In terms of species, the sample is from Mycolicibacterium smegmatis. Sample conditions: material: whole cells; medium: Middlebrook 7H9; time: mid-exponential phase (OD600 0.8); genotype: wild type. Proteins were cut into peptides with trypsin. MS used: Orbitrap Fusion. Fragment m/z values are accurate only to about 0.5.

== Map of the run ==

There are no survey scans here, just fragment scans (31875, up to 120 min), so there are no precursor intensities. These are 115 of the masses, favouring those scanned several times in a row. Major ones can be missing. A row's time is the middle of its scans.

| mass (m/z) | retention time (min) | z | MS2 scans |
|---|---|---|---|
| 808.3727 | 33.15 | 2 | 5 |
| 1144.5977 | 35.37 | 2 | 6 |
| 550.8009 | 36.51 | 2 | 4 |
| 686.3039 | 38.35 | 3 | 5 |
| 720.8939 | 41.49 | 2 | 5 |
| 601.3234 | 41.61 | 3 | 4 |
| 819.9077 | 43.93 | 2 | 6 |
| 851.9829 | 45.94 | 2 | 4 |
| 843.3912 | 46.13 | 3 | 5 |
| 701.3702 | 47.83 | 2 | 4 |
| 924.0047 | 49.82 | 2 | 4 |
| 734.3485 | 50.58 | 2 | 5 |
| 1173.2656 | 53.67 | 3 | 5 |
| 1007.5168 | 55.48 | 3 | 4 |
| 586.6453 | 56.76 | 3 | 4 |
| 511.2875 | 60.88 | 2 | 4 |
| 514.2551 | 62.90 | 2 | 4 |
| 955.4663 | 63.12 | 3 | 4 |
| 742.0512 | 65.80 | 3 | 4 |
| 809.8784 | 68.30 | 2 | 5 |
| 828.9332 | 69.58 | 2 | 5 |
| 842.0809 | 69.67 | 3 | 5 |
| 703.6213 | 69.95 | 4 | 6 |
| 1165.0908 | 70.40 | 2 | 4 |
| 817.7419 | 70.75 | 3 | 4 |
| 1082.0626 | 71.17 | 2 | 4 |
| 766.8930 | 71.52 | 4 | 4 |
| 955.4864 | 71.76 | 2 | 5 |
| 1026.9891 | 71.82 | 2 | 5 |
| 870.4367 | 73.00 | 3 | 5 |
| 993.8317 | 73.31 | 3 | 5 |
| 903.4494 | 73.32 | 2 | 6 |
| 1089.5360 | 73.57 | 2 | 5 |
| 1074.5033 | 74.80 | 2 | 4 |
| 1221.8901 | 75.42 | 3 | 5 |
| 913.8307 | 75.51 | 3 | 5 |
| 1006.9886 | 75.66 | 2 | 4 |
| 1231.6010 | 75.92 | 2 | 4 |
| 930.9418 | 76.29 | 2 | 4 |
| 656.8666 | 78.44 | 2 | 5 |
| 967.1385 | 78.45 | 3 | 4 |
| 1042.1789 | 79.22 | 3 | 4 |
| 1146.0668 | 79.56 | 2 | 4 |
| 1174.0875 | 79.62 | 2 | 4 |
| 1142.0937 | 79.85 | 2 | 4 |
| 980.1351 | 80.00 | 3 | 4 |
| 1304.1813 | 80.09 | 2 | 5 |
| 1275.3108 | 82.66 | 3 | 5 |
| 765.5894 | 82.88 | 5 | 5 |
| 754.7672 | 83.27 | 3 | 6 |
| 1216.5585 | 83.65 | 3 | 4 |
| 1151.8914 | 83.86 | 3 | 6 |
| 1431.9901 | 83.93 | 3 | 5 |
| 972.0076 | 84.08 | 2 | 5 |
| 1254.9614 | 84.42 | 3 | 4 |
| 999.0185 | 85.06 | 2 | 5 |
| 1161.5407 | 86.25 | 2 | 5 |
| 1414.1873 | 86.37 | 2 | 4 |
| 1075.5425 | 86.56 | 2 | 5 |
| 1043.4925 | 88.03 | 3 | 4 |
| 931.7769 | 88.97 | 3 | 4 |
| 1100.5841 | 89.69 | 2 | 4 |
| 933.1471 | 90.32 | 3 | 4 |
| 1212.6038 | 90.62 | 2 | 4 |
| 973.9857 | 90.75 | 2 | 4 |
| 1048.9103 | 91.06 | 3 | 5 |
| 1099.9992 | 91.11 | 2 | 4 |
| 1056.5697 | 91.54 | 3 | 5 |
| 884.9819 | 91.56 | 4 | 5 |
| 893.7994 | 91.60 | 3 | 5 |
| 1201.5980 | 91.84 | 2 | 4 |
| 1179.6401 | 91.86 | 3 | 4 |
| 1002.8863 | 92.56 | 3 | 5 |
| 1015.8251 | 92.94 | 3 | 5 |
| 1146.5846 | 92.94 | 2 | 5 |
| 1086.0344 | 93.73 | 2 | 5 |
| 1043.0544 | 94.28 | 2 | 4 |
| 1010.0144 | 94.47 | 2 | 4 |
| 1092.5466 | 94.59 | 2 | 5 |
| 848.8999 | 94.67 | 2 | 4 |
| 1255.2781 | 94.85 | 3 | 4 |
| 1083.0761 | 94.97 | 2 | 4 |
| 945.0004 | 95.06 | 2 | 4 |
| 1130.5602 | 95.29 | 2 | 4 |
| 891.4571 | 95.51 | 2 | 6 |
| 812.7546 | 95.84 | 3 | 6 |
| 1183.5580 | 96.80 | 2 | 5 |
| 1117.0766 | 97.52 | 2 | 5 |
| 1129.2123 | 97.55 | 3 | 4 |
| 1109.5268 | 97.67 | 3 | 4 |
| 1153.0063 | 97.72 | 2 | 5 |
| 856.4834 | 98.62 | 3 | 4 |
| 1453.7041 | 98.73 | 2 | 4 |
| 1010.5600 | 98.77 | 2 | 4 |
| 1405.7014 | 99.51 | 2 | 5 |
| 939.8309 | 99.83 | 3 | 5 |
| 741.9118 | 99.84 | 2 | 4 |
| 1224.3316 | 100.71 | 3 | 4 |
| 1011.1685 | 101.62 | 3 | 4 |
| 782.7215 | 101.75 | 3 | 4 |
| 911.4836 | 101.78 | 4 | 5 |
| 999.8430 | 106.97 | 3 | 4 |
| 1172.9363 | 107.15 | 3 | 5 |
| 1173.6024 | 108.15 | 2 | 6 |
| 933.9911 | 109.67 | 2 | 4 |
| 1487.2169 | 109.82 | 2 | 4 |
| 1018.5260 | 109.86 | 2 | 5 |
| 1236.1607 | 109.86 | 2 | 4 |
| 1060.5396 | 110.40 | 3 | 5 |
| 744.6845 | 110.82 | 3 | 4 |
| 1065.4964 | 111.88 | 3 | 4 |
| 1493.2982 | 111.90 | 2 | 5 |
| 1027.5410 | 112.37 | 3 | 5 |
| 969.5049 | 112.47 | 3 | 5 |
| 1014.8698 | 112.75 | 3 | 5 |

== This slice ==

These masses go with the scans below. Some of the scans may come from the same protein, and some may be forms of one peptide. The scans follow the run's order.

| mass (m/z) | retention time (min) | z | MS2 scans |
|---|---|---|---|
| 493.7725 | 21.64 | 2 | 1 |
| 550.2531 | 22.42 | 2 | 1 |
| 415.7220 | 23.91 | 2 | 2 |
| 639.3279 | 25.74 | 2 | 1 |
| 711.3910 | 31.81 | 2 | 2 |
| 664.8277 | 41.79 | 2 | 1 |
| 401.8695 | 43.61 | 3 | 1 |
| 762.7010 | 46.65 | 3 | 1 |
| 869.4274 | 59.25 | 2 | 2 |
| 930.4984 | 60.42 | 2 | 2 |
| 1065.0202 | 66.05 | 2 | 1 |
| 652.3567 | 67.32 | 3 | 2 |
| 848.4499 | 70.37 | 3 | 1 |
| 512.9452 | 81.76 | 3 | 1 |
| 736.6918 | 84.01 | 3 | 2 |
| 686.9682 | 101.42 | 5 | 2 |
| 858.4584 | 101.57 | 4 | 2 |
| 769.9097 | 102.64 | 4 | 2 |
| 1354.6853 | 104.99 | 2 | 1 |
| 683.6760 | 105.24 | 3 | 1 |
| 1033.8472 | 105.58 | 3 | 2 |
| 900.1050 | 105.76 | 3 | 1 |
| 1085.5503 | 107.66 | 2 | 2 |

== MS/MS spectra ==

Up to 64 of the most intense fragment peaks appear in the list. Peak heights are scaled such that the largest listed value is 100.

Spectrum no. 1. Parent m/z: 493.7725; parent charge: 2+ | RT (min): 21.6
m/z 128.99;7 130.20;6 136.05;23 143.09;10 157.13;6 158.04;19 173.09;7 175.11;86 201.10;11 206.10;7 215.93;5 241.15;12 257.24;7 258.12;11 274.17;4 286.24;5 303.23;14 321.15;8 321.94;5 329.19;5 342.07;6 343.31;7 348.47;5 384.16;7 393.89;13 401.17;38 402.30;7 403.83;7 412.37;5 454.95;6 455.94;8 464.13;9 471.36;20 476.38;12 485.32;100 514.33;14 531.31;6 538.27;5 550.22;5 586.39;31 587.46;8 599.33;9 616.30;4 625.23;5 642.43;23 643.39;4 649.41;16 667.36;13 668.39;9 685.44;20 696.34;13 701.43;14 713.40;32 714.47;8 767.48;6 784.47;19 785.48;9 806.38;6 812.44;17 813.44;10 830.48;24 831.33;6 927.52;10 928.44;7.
Call: REDLQAVR
Confidence in the match: 0.99
Source protein: L-threonine dehydratase (ilvA, I7FDH8)
Identified fragments: 175.11 (y1) | 274.17 (y2) | 586.39 (y5) | 701.43 (y6) | 830.48 (y7) | 286.24 (b2) | 401.17 (b3) | 514.33 (b4) | 642.43 (b5) | 713.40 (b6) | 812.44 (b7) | 157.13 (y1-H2O) | 158.04 (y1-NH3) | 257.24 (y2-NH3) | 384.16 (b3-NH3) | 625.23 (b5-NH3) | 696.34 (b6-NH3) | 258.12 (a2) | 685.44 (a6) | 784.47 (a7) | 402.30 (b3 iso1) | 587.46 (y5 iso1) | 643.39 (b5 iso1) | 714.47 (b6 iso1) | 831.33 (y7 iso1)

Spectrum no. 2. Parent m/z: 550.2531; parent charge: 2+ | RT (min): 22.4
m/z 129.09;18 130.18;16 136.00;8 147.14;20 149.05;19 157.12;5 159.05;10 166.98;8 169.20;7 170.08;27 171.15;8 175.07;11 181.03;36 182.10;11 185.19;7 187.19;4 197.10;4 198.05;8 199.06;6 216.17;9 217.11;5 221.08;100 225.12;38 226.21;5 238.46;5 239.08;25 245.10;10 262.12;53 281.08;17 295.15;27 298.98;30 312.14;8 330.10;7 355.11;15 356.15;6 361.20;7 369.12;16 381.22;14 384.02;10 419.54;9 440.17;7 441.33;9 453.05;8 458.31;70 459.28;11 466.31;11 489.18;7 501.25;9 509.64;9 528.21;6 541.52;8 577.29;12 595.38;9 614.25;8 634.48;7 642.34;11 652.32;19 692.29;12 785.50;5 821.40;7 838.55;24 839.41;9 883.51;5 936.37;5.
Call: NM[Oxidation]WGHPVDK
Confidence in the match: 0.99
Source protein: Acetyl-/propionyl-coenzyme A carboxylase AccE5 (MSMEI_1768, I7F9I8)
Identified fragments: 147.14 (y1) | 361.20 (y3) | 458.31 (y4) | 595.38 (y5) | 652.32 (y6) | 838.55 (y7) | 642.34 (b5) | 129.09 (y1-H2O) | 634.48 (y6-H2O) | 936.37 (b8-NH3) | 614.25 (a5) | 245.10 (b2-NH3 or y2-NH3) | 262.12 (y2 or b2) | 541.52 (prec-H2O++) | 159.05 (Imm-W) | 459.28 (y4 iso1) | 839.41 (y7 iso1)

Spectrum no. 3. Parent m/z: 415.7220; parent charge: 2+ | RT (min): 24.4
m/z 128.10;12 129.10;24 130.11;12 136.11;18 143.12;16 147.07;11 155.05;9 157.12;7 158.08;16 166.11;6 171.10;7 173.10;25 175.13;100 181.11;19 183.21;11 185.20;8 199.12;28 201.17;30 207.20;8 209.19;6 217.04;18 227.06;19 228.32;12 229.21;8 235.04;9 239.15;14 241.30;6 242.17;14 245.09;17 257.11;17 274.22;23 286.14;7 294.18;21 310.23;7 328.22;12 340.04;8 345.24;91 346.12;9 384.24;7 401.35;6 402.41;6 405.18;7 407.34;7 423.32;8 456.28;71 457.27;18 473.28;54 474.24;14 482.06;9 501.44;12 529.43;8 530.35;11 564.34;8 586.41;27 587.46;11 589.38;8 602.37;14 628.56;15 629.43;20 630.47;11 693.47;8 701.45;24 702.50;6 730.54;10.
Relative to scan 1, this peptide measures about 156.10 Da lighter. Recurring here: scan 1's y1, y2, y5 and y6. Shifted by that mass: scan 1's b3 to 245.09 (b2 here).
Call: EDLQAVR
Confidence in the match: 0.99
Source protein: L-threonine dehydratase (ilvA, I7FDH8)
Identified fragments: 175.13 (y1) | 274.22 (y2) | 345.24 (y3) | 473.28 (y4) | 586.41 (y5) | 701.45 (y6) | 245.09 (b2) | 157.12 (y1-H2O) | 158.08 (y1-NH3) | 328.22 (y3-NH3) | 456.28 (y4-NH3) | 227.06 (b2-H2O) | 340.04 (b3-H2O) | 217.04 (a2) | 457.27 (y4-NH3 iso1) | 474.24 (y4 iso1) | 587.46 (y5 iso1) | 702.50 (y6 iso1)

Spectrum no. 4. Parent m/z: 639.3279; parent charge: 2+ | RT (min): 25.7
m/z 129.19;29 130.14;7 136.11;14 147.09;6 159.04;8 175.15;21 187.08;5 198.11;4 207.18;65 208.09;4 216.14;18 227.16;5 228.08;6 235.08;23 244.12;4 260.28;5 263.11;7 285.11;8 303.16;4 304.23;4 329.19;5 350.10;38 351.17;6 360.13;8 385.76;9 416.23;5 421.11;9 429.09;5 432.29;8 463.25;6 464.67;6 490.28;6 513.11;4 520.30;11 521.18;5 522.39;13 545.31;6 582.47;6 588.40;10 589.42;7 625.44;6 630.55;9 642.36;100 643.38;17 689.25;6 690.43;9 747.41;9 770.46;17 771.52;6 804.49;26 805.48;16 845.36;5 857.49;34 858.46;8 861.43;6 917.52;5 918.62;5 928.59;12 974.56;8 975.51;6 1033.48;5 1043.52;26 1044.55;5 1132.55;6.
Call: SFDASKPIQER
Confidence in the match: 0.99
Source protein: Uncharacterized protein (MSMEI_1224, I7F7Y9)
Identified fragments: 175.15 (y1) | 432.29 (y3) | 545.31 (y4) | 642.36 (y5) | 770.46 (y6) | 385.76 (y6++) | 857.49 (y7) | 928.59 (y8) | 1043.52 (y9) | 522.39 (y9++) | 235.08 (b2) | 350.10 (b3) | 421.11 (b4) | 974.56 (b9) | 490.28 (b5-H2O) | 207.18 (a2) | 630.55 (prec-H2O++) | 351.17 (b3 iso1) | 643.38 (y5 iso1) | 771.52 (y6 iso1) | 858.46 (y7 iso1) | 975.51 (b9 iso1) | 1044.55 (y9 iso1)

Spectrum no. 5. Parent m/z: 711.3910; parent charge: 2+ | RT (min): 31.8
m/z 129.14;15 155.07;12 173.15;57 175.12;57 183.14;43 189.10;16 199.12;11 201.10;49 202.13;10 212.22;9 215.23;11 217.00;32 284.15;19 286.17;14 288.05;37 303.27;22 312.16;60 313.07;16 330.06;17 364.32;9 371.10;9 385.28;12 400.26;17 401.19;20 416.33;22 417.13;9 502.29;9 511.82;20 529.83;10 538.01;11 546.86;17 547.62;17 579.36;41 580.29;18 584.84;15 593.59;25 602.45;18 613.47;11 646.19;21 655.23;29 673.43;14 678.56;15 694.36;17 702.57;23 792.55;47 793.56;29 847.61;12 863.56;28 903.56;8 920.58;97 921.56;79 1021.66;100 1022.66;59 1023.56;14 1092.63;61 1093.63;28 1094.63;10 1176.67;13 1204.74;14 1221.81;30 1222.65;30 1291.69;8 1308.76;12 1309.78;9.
Call: LSEATGANVYLKR
Confidence in the match: 0.99
Source protein: L-threonine dehydratase (ilvA, I7FDH8)
Identified fragments: 175.12 (y1) | 303.27 (y2) | 416.33 (y3) | 579.36 (y4) | 678.56 (y5) | 792.55 (y6) | 863.56 (y7) | 920.58 (y8) | 1021.66 (y9) | 1092.63 (y10) | 546.86 (y10++) | 1221.81 (y11) | 1308.76 (y12) | 201.10 (b2) | 401.19 (b4) | 502.29 (b5) | 903.56 (y8-NH3) | 1291.69 (y12-NH3) | 183.14 (b2-H2O) | 312.16 (b3-H2O) | 173.15 (a2) | 702.57 (prec-H2O++) | 417.13 (y3 iso1) | 580.29 (y4 iso1) | 793.56 (y6 iso1) | 1022.66 (y9 iso1) | 1093.63 (y10 iso1) | 1309.78 (y12 iso1)

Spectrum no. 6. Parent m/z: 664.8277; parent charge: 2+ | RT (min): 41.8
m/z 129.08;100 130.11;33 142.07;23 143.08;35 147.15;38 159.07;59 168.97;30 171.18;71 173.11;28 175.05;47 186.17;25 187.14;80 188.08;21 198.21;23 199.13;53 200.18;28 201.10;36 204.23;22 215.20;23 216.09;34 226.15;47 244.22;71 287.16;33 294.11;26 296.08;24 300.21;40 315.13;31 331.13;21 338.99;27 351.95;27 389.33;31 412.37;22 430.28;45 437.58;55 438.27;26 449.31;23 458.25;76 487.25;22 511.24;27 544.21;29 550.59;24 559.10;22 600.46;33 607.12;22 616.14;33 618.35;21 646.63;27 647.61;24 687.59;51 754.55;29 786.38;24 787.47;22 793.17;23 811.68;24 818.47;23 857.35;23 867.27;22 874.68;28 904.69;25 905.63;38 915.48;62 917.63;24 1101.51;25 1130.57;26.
Call: VVTNPSDWPEGK
Confidence in the match: 0.99
Source protein: Elongation factor 4 (lepA, I7G5I5)
Identified fragments: 147.15 (y1) | 204.23 (y2) | 430.28 (y4) | 818.47 (y7) | 915.48 (y8) | 458.25 (y8++) | 1130.57 (y10) | 199.13 (b2) | 300.21 (b3) | 511.24 (b5) | 129.08 (y1-H2O) | 186.17 (y2-H2O) | 171.18 (a2) | 159.07 (Imm-W)

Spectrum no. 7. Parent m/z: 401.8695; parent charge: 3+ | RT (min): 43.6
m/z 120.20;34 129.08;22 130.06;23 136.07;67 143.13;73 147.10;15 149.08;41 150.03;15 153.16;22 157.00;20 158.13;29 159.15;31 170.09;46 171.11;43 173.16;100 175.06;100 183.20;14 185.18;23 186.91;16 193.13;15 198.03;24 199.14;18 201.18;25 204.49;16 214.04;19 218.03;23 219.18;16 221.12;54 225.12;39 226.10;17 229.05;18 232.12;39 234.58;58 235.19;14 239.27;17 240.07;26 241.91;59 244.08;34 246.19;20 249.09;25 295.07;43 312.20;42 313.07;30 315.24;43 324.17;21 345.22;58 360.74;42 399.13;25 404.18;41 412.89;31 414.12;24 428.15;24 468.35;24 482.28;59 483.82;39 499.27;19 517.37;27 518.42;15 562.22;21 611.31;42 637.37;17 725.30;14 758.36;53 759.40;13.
Call: NMTVFEHLGR
Confidence in the match: 0.99
Source protein: Ribonuclease J (rnj, A0QVT2)
Identified fragments: 175.06 (y1) | 232.12 (y2) | 345.22 (y3) | 482.28 (y4) | 611.31 (y5) | 758.36 (y6) | 246.19 (b2) | 229.05 (b2-NH3) | 428.15 (b4-H2O) | 218.03 (a2) | 120.20 (Imm-F) | 759.40 (y6 iso1)

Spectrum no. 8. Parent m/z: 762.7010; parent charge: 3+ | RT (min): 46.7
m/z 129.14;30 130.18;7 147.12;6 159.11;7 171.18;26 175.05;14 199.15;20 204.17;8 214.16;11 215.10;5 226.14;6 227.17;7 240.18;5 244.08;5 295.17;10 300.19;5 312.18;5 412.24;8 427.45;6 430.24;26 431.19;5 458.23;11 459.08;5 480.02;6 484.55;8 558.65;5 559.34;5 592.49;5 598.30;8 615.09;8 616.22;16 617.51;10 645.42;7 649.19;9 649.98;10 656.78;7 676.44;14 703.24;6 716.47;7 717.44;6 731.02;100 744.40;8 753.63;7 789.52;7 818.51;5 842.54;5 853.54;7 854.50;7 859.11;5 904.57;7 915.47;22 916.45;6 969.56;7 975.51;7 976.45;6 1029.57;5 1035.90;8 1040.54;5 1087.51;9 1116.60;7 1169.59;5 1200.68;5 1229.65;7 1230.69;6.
Compared with scan 6, this peptide measures about 957.44 Da heavier. Shared peaks include scan 6's b2, y1, y2, y4, y7, y8 and y8++.
Call: VVQDDGSEKVVTNPSDWPEGK
Confidence in the match: 0.99
Source protein: Elongation factor 4 (lepA, I7G5I5)
Identified fragments: 147.12 (y1) | 204.17 (y2) | 430.24 (y4) | 616.22 (y5) | 818.51 (y7) | 915.47 (y8) | 458.23 (y8++) | 1029.57 (y9) | 1229.65 (y11) | 199.15 (b2) | 129.14 (y1-H2O) | 412.24 (y4-H2O) | 598.30 (y5-H2O) | 1040.54 (b10-NH3) | 171.18 (a2) | 159.11 (Imm-W) | 431.19 (y4 iso1) | 916.45 (y8 iso1) | 1230.69 (y11 iso1)

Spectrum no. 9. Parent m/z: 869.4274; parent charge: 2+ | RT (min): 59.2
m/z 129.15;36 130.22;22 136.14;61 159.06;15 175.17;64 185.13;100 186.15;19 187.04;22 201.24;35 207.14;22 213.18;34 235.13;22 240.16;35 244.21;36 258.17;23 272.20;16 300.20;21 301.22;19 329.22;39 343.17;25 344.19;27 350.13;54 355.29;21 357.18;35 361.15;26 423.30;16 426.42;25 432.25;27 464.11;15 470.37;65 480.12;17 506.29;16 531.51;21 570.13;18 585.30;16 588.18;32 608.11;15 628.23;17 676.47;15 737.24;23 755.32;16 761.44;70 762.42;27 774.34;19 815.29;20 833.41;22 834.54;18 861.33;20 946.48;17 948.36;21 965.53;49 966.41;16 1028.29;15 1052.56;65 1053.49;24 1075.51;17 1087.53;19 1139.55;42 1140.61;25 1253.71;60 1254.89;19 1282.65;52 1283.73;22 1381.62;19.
Call: ISGVVTESPLQYC[Carbamidomethyl]ER
Confidence in the match: 0.99
Source protein: L-threonine dehydratase (ilvA, I7FDH8)
Identified fragments: 175.17 (y1) | 755.32 (y5) | 965.53 (y7) | 1052.56 (y8) | 1282.65 (y10) | 1381.62 (y11) | 201.24 (b2) | 258.17 (b3) | 357.18 (b4) | 240.16 (b3-H2O) | 136.14 (Imm-Y) | 966.41 (y7 iso1) | 1053.49 (y8 iso1) | 1283.73 (y10 iso1)

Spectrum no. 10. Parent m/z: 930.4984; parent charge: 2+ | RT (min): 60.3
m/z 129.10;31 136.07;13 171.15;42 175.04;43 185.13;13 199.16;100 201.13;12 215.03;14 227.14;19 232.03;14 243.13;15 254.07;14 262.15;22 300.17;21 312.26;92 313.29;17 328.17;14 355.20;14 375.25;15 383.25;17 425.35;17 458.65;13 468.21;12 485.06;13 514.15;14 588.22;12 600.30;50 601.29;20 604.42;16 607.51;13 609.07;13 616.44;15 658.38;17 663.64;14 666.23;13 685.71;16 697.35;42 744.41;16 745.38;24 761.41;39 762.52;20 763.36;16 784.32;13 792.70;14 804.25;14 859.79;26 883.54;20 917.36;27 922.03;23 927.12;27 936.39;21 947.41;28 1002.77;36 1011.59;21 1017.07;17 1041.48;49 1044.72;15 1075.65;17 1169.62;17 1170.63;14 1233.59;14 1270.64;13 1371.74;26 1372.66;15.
Call: VVLITTGTQGEPM[Oxidation]AALSR
Confidence in the match: 0.99
Source protein: Ribonuclease J (rnj, A0QVT2)
Identified fragments: 175.04 (y1) | 262.15 (y2) | 375.25 (y3) | 761.41 (y7) | 947.41 (y9) | 1075.65 (y10) | 1233.59 (y12) | 199.16 (b2) | 312.26 (b3) | 425.35 (b4) | 744.41 (y7-NH3) | 171.15 (a2) | 762.52 (y7 iso1)

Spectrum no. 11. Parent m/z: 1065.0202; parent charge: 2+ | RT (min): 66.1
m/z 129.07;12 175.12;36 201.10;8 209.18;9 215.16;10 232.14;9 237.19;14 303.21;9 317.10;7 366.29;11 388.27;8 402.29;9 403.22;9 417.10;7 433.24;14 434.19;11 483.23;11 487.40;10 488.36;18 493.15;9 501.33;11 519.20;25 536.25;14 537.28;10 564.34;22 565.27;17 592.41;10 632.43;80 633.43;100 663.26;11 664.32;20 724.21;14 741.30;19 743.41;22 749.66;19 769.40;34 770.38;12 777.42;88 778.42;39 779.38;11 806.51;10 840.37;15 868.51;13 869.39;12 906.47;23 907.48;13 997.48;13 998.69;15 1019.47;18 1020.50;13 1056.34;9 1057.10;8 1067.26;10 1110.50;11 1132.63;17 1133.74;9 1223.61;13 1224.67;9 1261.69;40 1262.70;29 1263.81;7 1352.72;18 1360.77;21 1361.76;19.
Call: MGQSDIHVELLEPGSPTYR
Confidence in the match: 0.99
Source protein: L-threonine dehydratase (ilvA, I7FDH8)
Identified fragments: 175.12 (y1) | 536.25 (y4) | 777.42 (y7) | 906.47 (y8) | 1019.47 (y9) | 1132.63 (y10) | 1261.69 (y11) | 1360.77 (y12) | 749.66 (y13++) | 317.10 (b3) | 519.20 (b5) | 632.43 (b6) | 769.40 (b7) | 868.51 (b8) | 997.48 (b9) | 1110.50 (b10) | 1223.61 (b11) | 1352.72 (b12) | 741.30 (a7) | 840.37 (a8) | 501.33 (b5-H2O or y9-H2O++) | 1056.34 (prec-H2O++) | 770.38 (b7 iso1) | 778.42 (y7 iso1) | 907.48 (y8 iso1) | 1020.50 (y9 iso1) | 1133.74 (y10 iso1) | 1224.67 (b11 iso1) | 1262.70 (y11 iso1) | 1361.76 (y12 iso1)

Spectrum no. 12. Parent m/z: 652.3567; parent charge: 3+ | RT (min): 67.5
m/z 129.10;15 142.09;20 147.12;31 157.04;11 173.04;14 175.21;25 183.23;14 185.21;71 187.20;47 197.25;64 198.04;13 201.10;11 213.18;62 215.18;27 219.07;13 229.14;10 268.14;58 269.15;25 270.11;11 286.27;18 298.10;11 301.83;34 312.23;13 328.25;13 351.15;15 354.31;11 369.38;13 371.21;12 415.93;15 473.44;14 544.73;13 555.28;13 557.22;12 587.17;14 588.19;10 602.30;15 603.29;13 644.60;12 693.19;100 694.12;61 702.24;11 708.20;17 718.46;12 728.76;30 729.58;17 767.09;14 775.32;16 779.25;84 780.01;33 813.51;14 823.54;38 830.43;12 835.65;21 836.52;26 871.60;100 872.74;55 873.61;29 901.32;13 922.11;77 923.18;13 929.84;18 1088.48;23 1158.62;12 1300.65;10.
Call: ITALTAPLSAADIDEAARR
Confidence in the match: 0.99
Source protein: L-threonine dehydratase (ilvA, I7FDH8)
Identified fragments: 175.21 (y1) | 602.30 (y5) | 301.83 (y5++) | 830.43 (y7) | 415.93 (y7++) | 544.73 (y10++) | 644.60 (y12++) | 693.19 (y13++) | 728.76 (y14++) | 779.25 (y15++) | 835.65 (y16++) | 215.18 (b2) | 286.27 (b3) | 157.04 (y1-H2O) | 268.14 (b3-H2O) | 187.20 (a2) | 473.44 (y4 or y8++)

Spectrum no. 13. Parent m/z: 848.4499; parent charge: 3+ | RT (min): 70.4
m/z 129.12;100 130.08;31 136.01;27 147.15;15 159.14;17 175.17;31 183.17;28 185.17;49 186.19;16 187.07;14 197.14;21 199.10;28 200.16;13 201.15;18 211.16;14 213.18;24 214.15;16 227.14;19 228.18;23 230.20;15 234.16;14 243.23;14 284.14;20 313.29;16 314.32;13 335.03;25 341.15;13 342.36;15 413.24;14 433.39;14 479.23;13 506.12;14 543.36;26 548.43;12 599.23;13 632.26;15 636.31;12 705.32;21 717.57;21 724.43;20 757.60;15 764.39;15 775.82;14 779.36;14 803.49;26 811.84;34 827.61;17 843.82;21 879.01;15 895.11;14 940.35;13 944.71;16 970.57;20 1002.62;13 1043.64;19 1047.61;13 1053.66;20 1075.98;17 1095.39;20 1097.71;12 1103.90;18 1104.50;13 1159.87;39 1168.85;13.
Call: KVIVTVGELHGEDIDNYLNVTSK
Confidence in the match: 0.90
Source protein: alcohol dehydrogenase (MSMEG_5866, A0R4K5)
Identified fragments: 147.15 (y1) | 234.16 (y2) | 335.03 (y3) | 548.43 (y5) | 1053.66 (y9) | 228.18 (b2) | 341.15 (b3) | 129.12 (y1-H2O) | 211.16 (b2-NH3) | 313.29 (a3) | 632.26 (b12++ or y11-H2O++) | 136.01 (Imm-Y)

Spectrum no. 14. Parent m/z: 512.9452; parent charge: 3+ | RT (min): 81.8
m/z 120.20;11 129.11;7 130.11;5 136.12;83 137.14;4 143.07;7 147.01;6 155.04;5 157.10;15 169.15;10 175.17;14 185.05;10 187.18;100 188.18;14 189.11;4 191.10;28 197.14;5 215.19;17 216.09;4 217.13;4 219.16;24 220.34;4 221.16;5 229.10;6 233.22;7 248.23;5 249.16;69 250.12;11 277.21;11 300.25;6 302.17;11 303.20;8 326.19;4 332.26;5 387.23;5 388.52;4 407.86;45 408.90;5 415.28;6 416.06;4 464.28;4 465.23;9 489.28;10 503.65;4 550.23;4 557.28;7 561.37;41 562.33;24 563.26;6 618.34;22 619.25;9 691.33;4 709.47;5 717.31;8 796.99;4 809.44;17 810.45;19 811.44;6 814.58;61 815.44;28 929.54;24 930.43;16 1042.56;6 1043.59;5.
Call: YIFAIDPVEWKR
Confidence in the match: 0.99
Source protein: alcohol dehydrogenase (MSMEG_5866, A0R4K5)
Identified fragments: 175.17 (y1) | 489.28 (y3) | 618.34 (y4) | 717.31 (y5) | 814.58 (y6) | 407.86 (y6++) | 929.54 (y7) | 465.23 (y7++) | 1042.56 (y8) | 557.28 (y9++) | 277.21 (b2) | 157.10 (y1-H2O) | 249.16 (a2) | 120.20 (Imm-F) | 136.12 (Imm-Y) | 619.25 (y4 iso1) | 815.44 (y6 iso1) | 930.43 (y7 iso1) | 1043.59 (y8 iso1)

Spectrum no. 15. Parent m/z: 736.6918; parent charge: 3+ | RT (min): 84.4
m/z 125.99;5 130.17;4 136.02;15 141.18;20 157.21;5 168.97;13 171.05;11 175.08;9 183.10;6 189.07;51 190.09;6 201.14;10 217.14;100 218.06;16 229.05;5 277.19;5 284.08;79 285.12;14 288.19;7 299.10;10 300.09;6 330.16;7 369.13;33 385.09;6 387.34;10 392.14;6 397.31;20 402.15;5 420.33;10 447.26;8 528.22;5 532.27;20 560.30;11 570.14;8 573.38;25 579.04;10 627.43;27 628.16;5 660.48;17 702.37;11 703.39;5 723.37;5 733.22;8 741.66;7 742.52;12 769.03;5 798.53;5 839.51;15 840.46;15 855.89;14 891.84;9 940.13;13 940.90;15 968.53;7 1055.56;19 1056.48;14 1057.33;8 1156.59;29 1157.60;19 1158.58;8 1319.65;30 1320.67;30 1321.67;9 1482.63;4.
Call: SEIPADLYYTSEHEWVLR
Confidence in the match: 0.99
Source protein: Glycine cleavage system H protein (gcvH, A0QYG3)
Identified fragments: 175.08 (y1) | 288.19 (y2) | 387.34 (y3) | 573.38 (y4) | 702.37 (y5) | 839.51 (y6) | 420.33 (y6++) | 968.53 (y7) | 1055.56 (y8) | 528.22 (y8++) | 1156.59 (y9) | 579.04 (y9++) | 1319.65 (y10) | 660.48 (y10++) | 1482.63 (y11) | 798.53 (y12++) | 855.89 (y13++) | 891.84 (y14++) | 940.13 (y15++) | 217.14 (b2) | 330.16 (b3) | 157.21 (y1-H2O) | 189.07 (a2) | 136.02 (Imm-Y) | 703.39 (y5 iso1) | 1056.48 (y8 iso1) | 1157.60 (y9 iso1) | 1320.67 (y10 iso1)

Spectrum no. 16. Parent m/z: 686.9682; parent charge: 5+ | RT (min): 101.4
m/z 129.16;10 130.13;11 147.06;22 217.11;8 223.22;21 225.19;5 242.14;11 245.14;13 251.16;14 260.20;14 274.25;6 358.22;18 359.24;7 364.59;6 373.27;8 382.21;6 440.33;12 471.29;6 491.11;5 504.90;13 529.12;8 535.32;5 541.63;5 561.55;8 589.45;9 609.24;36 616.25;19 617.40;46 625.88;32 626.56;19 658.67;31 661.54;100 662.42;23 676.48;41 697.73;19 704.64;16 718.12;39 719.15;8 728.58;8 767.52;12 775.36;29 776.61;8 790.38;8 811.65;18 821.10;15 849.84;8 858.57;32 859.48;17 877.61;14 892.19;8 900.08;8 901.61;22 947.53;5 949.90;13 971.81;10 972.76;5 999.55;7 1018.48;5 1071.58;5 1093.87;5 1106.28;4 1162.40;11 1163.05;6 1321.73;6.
Call: HIEDRLDEIEALVVTHAHEDHIGAIPFLLK
Confidence in the match: 0.99
Source protein: Ribonuclease J (rnj, A0QVT2)
Identified fragments: 147.06 (y1) | 260.20 (y2) | 373.27 (y3) | 617.40 (y5) | 858.57 (y8) | 900.08 (y16++) | 949.90 (y17++) | 251.16 (b2) | 440.33 (b7++) | 504.90 (b8++) | 625.88 (b10++) | 1321.73 (b11) | 661.54 (b11++) | 718.12 (b12++) | 767.52 (b13++) | 1162.40 (b20++) | 775.36 (b20+++) | 821.10 (b21+++) | 877.61 (b23+++) | 129.16 (y1-H2O) | 130.13 (y1-NH3) | 242.14 (y2-H2O) | 223.22 (a2) | 971.81 (b17++ or y9) | 859.48 (y8 iso1)

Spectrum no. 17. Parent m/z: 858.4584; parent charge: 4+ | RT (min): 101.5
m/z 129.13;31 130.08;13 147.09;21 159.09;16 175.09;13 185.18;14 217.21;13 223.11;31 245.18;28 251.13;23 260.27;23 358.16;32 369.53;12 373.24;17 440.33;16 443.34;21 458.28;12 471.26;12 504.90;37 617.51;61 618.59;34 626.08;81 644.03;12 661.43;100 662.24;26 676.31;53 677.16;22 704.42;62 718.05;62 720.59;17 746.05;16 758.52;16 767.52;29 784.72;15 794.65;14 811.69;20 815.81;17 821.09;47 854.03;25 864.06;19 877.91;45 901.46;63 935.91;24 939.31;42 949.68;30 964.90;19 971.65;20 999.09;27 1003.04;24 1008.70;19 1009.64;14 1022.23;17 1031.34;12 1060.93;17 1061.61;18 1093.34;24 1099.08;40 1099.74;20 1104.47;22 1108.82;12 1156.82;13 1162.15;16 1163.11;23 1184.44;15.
The same neutral mass as scan 16, at another charge and at about the same time. The peaks in common include scan 16's b13++, b20++, b21+++, y1, y2, y3, y5 and y17++.
Call: HIEDRLDEIEALVVTHAHEDHIGAIPFLLK
Confidence in the match: 0.99
Source protein: Ribonuclease J (rnj, A0QVT2)
Identified fragments: 147.09 (y1) | 260.27 (y2) | 373.24 (y3) | 617.51 (y5) | 1108.82 (y10) | 949.68 (y17++) | 999.09 (y18++) | 704.42 (y19+++) | 1099.08 (y29+++) | 251.13 (b2) | 440.33 (b7++) | 504.90 (b8++) | 626.08 (b10++) | 661.43 (b11++) | 718.05 (b12++) | 767.52 (b13++) | 935.91 (b16++) | 1162.15 (b20++) | 821.09 (b21+++) | 901.46 (b24+++) | 129.13 (y1-H2O) | 223.11 (a2) | 971.65 (y9 or b17++) | 1104.47 (b19++ or b9-NH3) | 854.03 (prec-H2O++++)

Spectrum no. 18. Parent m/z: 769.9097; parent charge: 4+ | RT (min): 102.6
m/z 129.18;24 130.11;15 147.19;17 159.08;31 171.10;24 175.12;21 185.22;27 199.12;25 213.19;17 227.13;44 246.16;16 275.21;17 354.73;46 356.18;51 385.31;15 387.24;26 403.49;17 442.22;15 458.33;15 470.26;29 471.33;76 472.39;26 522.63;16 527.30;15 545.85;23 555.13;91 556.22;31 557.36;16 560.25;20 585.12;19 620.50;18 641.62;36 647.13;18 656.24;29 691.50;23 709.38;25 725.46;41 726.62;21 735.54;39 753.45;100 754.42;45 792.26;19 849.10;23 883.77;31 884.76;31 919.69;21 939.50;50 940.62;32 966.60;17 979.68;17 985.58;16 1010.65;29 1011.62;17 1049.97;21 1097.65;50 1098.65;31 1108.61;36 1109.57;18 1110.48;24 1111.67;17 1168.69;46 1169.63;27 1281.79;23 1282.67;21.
Call: VLRGEPTPEEMAALMAVLASAGGGPAEPVKK
Confidence in the match: 0.99
Source protein: Acetyl-/propionyl-coenzyme A carboxylase AccE5 (MSMEI_1768, I7F9I8)
Identified fragments: 147.19 (y1) | 275.21 (y2) | 471.33 (y4) | 939.50 (y10) | 470.26 (y10++) | 1010.65 (y11) | 1097.65 (y12) | 1168.69 (y13) | 585.12 (y13++) | 1281.79 (y14) | 641.62 (y14++) | 792.26 (y17++) | 919.69 (y20++) | 1049.97 (y22++) | 213.19 (b2) | 753.45 (b7) | 979.68 (b9) | 1108.61 (b10) | 555.13 (b10++) | 620.50 (b11++) | 129.18 (y1-H2O) | 725.46 (a7) | 185.22 (a2 or b3++) | 472.39 (y4 iso1) | 754.42 (b7 iso1) | 940.62 (y10 iso1) | 1011.62 (y11 iso1) | 1098.65 (y12 iso1) | 1109.57 (b10 iso1) | 1169.63 (y13 iso1) | 1282.67 (y14 iso1)

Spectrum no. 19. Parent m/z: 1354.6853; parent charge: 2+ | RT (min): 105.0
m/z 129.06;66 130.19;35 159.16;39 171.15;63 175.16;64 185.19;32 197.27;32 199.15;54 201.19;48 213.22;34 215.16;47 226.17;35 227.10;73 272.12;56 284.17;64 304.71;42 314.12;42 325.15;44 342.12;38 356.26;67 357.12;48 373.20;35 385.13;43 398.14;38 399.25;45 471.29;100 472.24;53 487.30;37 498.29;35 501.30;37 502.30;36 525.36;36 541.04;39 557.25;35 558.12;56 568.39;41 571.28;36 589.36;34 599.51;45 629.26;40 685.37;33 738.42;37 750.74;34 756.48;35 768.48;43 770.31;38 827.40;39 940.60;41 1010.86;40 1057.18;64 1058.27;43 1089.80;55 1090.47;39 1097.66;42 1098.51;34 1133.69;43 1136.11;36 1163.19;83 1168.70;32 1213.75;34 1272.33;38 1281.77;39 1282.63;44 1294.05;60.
Compared with scan 18, the neutral mass is about 368.25 Da lighter. Shared peaks include scan 18's y4, y12, y13 and y14. Shifted by that mass: that scan's b7 to 385.13 (b4 here).
Call: GEPTPEEMAALMAVLASAGGGPAEPVKK
Confidence in the match: 0.90
Source protein: Acetyl-/propionyl-coenzyme A carboxylase AccE5 (MSMEI_1768, I7F9I8)
Identified fragments: 471.29 (y4) | 768.48 (y7) | 1097.66 (y12) | 1168.70 (y13) | 1281.77 (y14) | 284.17 (b3) | 385.13 (b4) | 129.06 (y1-H2O) | 356.26 (y3-H2O) | 159.16 (a2) | 1098.51 (y12 iso1)

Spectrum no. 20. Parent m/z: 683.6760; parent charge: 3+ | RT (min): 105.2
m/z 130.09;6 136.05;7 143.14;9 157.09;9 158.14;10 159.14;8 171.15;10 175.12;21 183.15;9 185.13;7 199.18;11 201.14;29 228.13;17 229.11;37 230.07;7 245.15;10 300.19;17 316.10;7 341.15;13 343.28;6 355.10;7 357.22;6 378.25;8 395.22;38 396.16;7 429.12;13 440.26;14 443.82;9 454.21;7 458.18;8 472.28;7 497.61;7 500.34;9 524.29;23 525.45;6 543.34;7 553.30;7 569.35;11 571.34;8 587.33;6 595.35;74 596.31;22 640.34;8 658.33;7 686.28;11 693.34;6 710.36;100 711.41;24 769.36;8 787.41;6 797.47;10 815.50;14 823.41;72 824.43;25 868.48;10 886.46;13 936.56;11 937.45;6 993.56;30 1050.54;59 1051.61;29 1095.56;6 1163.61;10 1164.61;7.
Call: VEAGTLDEALGGLLDAEGYR
Confidence in the match: 0.99
Source protein: Glycine cleavage system H protein (gcvH, A0QYG3)
Identified fragments: 175.12 (y1) | 395.22 (y3) | 524.29 (y4) | 595.35 (y5) | 710.36 (y6) | 823.41 (y7) | 936.56 (y8) | 993.56 (y9) | 1050.54 (y10) | 1163.61 (y11) | 229.11 (b2) | 300.19 (b3) | 357.22 (b4) | 458.18 (b5) | 571.34 (b6) | 686.28 (b7) | 815.50 (b8) | 886.46 (b9) | 443.82 (b9++) | 500.34 (b10++) | 157.09 (y1-H2O) | 158.14 (y1-NH3) | 378.25 (y3-NH3) | 693.34 (y6-NH3) | 440.26 (b5-H2O) | 553.30 (b6-H2O) | 797.47 (b8-H2O) | 868.48 (b9-H2O) | 1095.56 (b12-H2O) | 201.14 (a2) | 543.34 (a6) | 658.33 (a7) | 136.05 (Imm-Y) | 396.16 (y3 iso1) | 525.45 (y4 iso1) | 596.31 (y5 iso1) | 711.41 (y6 iso1) | 824.43 (y7 iso1) | 937.45 (y8 iso1) | 1051.61 (y10 iso1) | 1164.61 (y11 iso1)

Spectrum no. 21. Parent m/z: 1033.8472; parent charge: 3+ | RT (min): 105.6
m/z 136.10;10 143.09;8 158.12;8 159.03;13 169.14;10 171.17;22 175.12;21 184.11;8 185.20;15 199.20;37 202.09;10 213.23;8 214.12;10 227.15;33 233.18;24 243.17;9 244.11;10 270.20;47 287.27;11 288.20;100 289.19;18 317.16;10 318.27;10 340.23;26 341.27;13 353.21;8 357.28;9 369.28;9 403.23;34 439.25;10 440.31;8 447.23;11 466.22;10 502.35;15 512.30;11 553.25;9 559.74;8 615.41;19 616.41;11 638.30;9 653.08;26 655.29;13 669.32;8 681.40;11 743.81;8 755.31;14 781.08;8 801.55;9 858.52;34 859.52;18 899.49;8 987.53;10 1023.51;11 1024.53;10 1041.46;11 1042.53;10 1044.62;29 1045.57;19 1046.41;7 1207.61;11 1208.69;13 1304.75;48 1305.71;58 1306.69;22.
Call: VVAVNGDLEGSPELVNSDPYGEGWLVDLR
Confidence in the match: 0.99
Source protein: Glycine cleavage system H protein (gcvH, A0QYG3)
Identified fragments: 175.12 (y1) | 288.20 (y2) | 403.23 (y3) | 502.35 (y4) | 615.41 (y5) | 801.55 (y6) | 858.52 (y7) | 987.53 (y8) | 1044.62 (y9) | 1207.61 (y10) | 1304.75 (y11) | 653.08 (y11++) | 199.20 (b2) | 270.20 (b3) | 369.28 (b4) | 655.29 (b7) | 1041.46 (b11) | 158.12 (y1-NH3) | 466.22 (b5-NH3) | 638.30 (b7-NH3) | 1023.51 (b11-H2O) | 171.17 (a2) | 136.10 (Imm-Y) | 159.03 (Imm-W) | 859.52 (y7 iso1) | 1045.57 (y9 iso1)

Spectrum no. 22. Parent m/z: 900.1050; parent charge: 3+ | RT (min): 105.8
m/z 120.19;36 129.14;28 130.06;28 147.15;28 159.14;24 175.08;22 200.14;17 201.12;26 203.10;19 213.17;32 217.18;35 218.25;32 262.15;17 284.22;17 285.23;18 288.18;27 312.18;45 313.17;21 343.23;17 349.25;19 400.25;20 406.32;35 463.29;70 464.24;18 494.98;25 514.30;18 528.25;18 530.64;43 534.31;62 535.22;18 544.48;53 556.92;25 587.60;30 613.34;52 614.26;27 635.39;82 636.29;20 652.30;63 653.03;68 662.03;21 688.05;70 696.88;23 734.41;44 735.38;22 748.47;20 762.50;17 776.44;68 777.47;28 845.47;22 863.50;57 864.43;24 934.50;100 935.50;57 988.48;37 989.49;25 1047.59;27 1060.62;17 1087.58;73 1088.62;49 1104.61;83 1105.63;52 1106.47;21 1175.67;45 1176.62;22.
Call: FGATHVYPDVFSAMAGIAEVTAGGMAK
Confidence in the match: 0.99
Source protein: alcohol dehydrogenase (MSMEG_5866, A0R4K5)
Identified fragments: 147.15 (y1) | 218.25 (y2) | 349.25 (y3) | 175.08 (y3++) | 406.32 (y4) | 463.29 (y5) | 534.31 (y6) | 635.39 (y7) | 734.41 (y8) | 863.50 (y9) | 934.50 (y10) | 1047.59 (y11) | 1104.61 (y12) | 514.30 (b5) | 613.34 (b6) | 776.44 (b7) | 988.48 (b9) | 494.98 (b9++) | 1087.58 (b10) | 544.48 (b10++) | 696.88 (b13++) | 762.50 (b14++) | 129.14 (y1-H2O) | 200.14 (y2-H2O) | 201.12 (y2-NH3) | 688.05 (b13-H2O++) | 748.47 (a7) | 1175.67 (y13 or b24++) | 120.19 (Imm-F) | 464.24 (y5 iso1) | 535.22 (y6 iso1) | 614.26 (b6 iso1) | 636.29 (y7 iso1) | 735.38 (y8 iso1) | 777.47 (b7 iso1) | 864.43 (y9 iso1) | 935.50 (y10 iso1) | 989.49 (b9 iso1) | 1088.62 (b10 iso1) | 1105.63 (y12 iso1)

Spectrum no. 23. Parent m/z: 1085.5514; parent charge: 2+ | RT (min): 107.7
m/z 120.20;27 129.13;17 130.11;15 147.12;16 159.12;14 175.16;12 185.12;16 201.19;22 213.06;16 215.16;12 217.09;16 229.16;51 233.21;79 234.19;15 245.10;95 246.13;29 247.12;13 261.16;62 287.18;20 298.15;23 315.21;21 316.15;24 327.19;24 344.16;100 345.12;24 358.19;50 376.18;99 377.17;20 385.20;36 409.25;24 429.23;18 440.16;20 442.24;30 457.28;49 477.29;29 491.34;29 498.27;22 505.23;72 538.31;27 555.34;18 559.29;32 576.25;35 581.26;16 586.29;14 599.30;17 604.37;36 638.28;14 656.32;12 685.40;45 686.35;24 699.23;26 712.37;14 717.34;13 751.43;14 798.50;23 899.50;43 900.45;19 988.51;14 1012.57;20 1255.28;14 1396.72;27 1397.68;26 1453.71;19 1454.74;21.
Call: FLDEVLGPGDDITLFEYVK
Confidence in the match: 0.99
Source protein: L-threonine dehydratase (ilvA, I7FDH8)
Identified fragments: 147.12 (y1) | 409.25 (y3) | 538.31 (y4) | 685.40 (y5) | 798.50 (y6) | 899.50 (y7) | 1012.57 (y8) | 1396.72 (y12) | 1453.71 (y13) | 261.16 (b2) | 376.18 (b3) | 505.23 (b4) | 604.37 (b5) | 717.34 (b6) | 129.13 (y1-H2O) | 229.16 (y2-NH3) | 358.19 (b3-H2O) | 586.29 (b5-H2O) | 233.21 (a2) | 477.29 (a4) | 377.17 (b3 iso1) | 686.35 (y5 iso1) | 900.45 (y7 iso1) | 1397.68 (y12 iso1) | 1454.74 (y13 iso1)

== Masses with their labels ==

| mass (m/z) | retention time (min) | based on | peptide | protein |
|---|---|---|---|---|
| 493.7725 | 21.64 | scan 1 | REDLQAVR | ilvA |
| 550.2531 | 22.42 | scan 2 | NM[Oxidation]WGHPVDK | Acetyl-/propionyl-coenzyme A carboxylase AccE5 (I7F9I8) |
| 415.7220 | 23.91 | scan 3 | EDLQAVR | ilvA |
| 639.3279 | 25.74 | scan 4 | SFDASKPIQER | Uncharacterized protein (I7F7Y9) |
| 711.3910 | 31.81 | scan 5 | LSEATGANVYLKR | ilvA |
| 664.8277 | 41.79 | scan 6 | VVTNPSDWPEGK | lepA |
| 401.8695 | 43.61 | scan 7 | NMTVFEHLGR | rnj |
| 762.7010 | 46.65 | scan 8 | VVQDDGSEKVVTNPSDWPEGK | lepA |
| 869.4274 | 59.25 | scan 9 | ISGVVTESPLQYC[Carbamidomethyl]ER | ilvA |
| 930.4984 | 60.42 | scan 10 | VVLITTGTQGEPM[Oxidation]AALSR | rnj |
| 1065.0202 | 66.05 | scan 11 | MGQSDIHVELLEPGSPTYR | ilvA |
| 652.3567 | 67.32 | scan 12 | ITALTAPLSAADIDEAARR | ilvA |
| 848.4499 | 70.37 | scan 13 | KVIVTVGELHGEDIDNYLNVTSK | alcohol dehydrogenase (A0R4K5) |
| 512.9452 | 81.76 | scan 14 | YIFAIDPVEWKR | alcohol dehydrogenase (A0R4K5) |
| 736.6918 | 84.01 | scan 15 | SEIPADLYYTSEHEWVLR | gcvH |
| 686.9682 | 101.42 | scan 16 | HIEDRLDEIEALVVTHAHEDHIGAIPFLLK | rnj |
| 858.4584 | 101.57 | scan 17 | HIEDRLDEIEALVVTHAHEDHIGAIPFLLK | rnj |
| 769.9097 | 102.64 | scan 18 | VLRGEPTPEEMAALMAVLASAGGGPAEPVKK | Acetyl-/propionyl-coenzyme A carboxylase AccE5 (I7F9I8) |
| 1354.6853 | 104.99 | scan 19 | GEPTPEEMAALMAVLASAGGGPAEPVKK | Acetyl-/propionyl-coenzyme A carboxylase AccE5 (I7F9I8) |
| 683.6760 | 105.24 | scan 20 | VEAGTLDEALGGLLDAEGYR | gcvH |
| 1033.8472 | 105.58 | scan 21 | VVAVNGDLEGSPELVNSDPYGEGWLVDLR | gcvH |
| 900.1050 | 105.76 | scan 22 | FGATHVYPDVFSAMAGIAEVTAGGMAK | alcohol dehydrogenase (A0R4K5) |
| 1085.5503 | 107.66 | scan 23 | FLDEVLGPGDDITLFEYVK | ilvA |

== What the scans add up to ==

- Scans 1, 3, 5, 9, 11, 12 and 23: 7 peptides of L-threonine dehydratase (ilvA, I7FDH8). These scans cover residues 11-64, 363-381 and 409-427 of its 430 residues.
- Scans 2, 18 and 19: 3 peptides of Acetyl-/propionyl-coenzyme A carboxylase AccE5 (MSMEI_1768, I7F9I8). These scans cover residues 32-62 and 65-73 of its 94 residues.
- Scans 6 and 8: 2 peptides of Elongation factor 4 (lepA, I7G5I5). These scans cover residues 429-449 of its 658 residues.
- Scans 7, 10, 16 and 17: 3 peptides of Ribonuclease J (rnj, A0QVT2). These scans cover residues 30-39, 66-95 and 300-317 of its 558 residues.
- Scans 13, 14 and 22: 3 peptides of alcohol dehydrogenase (MSMEG_5866, A0R4K5). These scans cover residues 213-224 and 230-279 of its 375 residues.
- Scans 15, 20 and 21: 3 peptides of Glycine cleavage system H protein (gcvH, A0QYG3). These scans cover residues 2-19 and 78-126 of its 131 residues.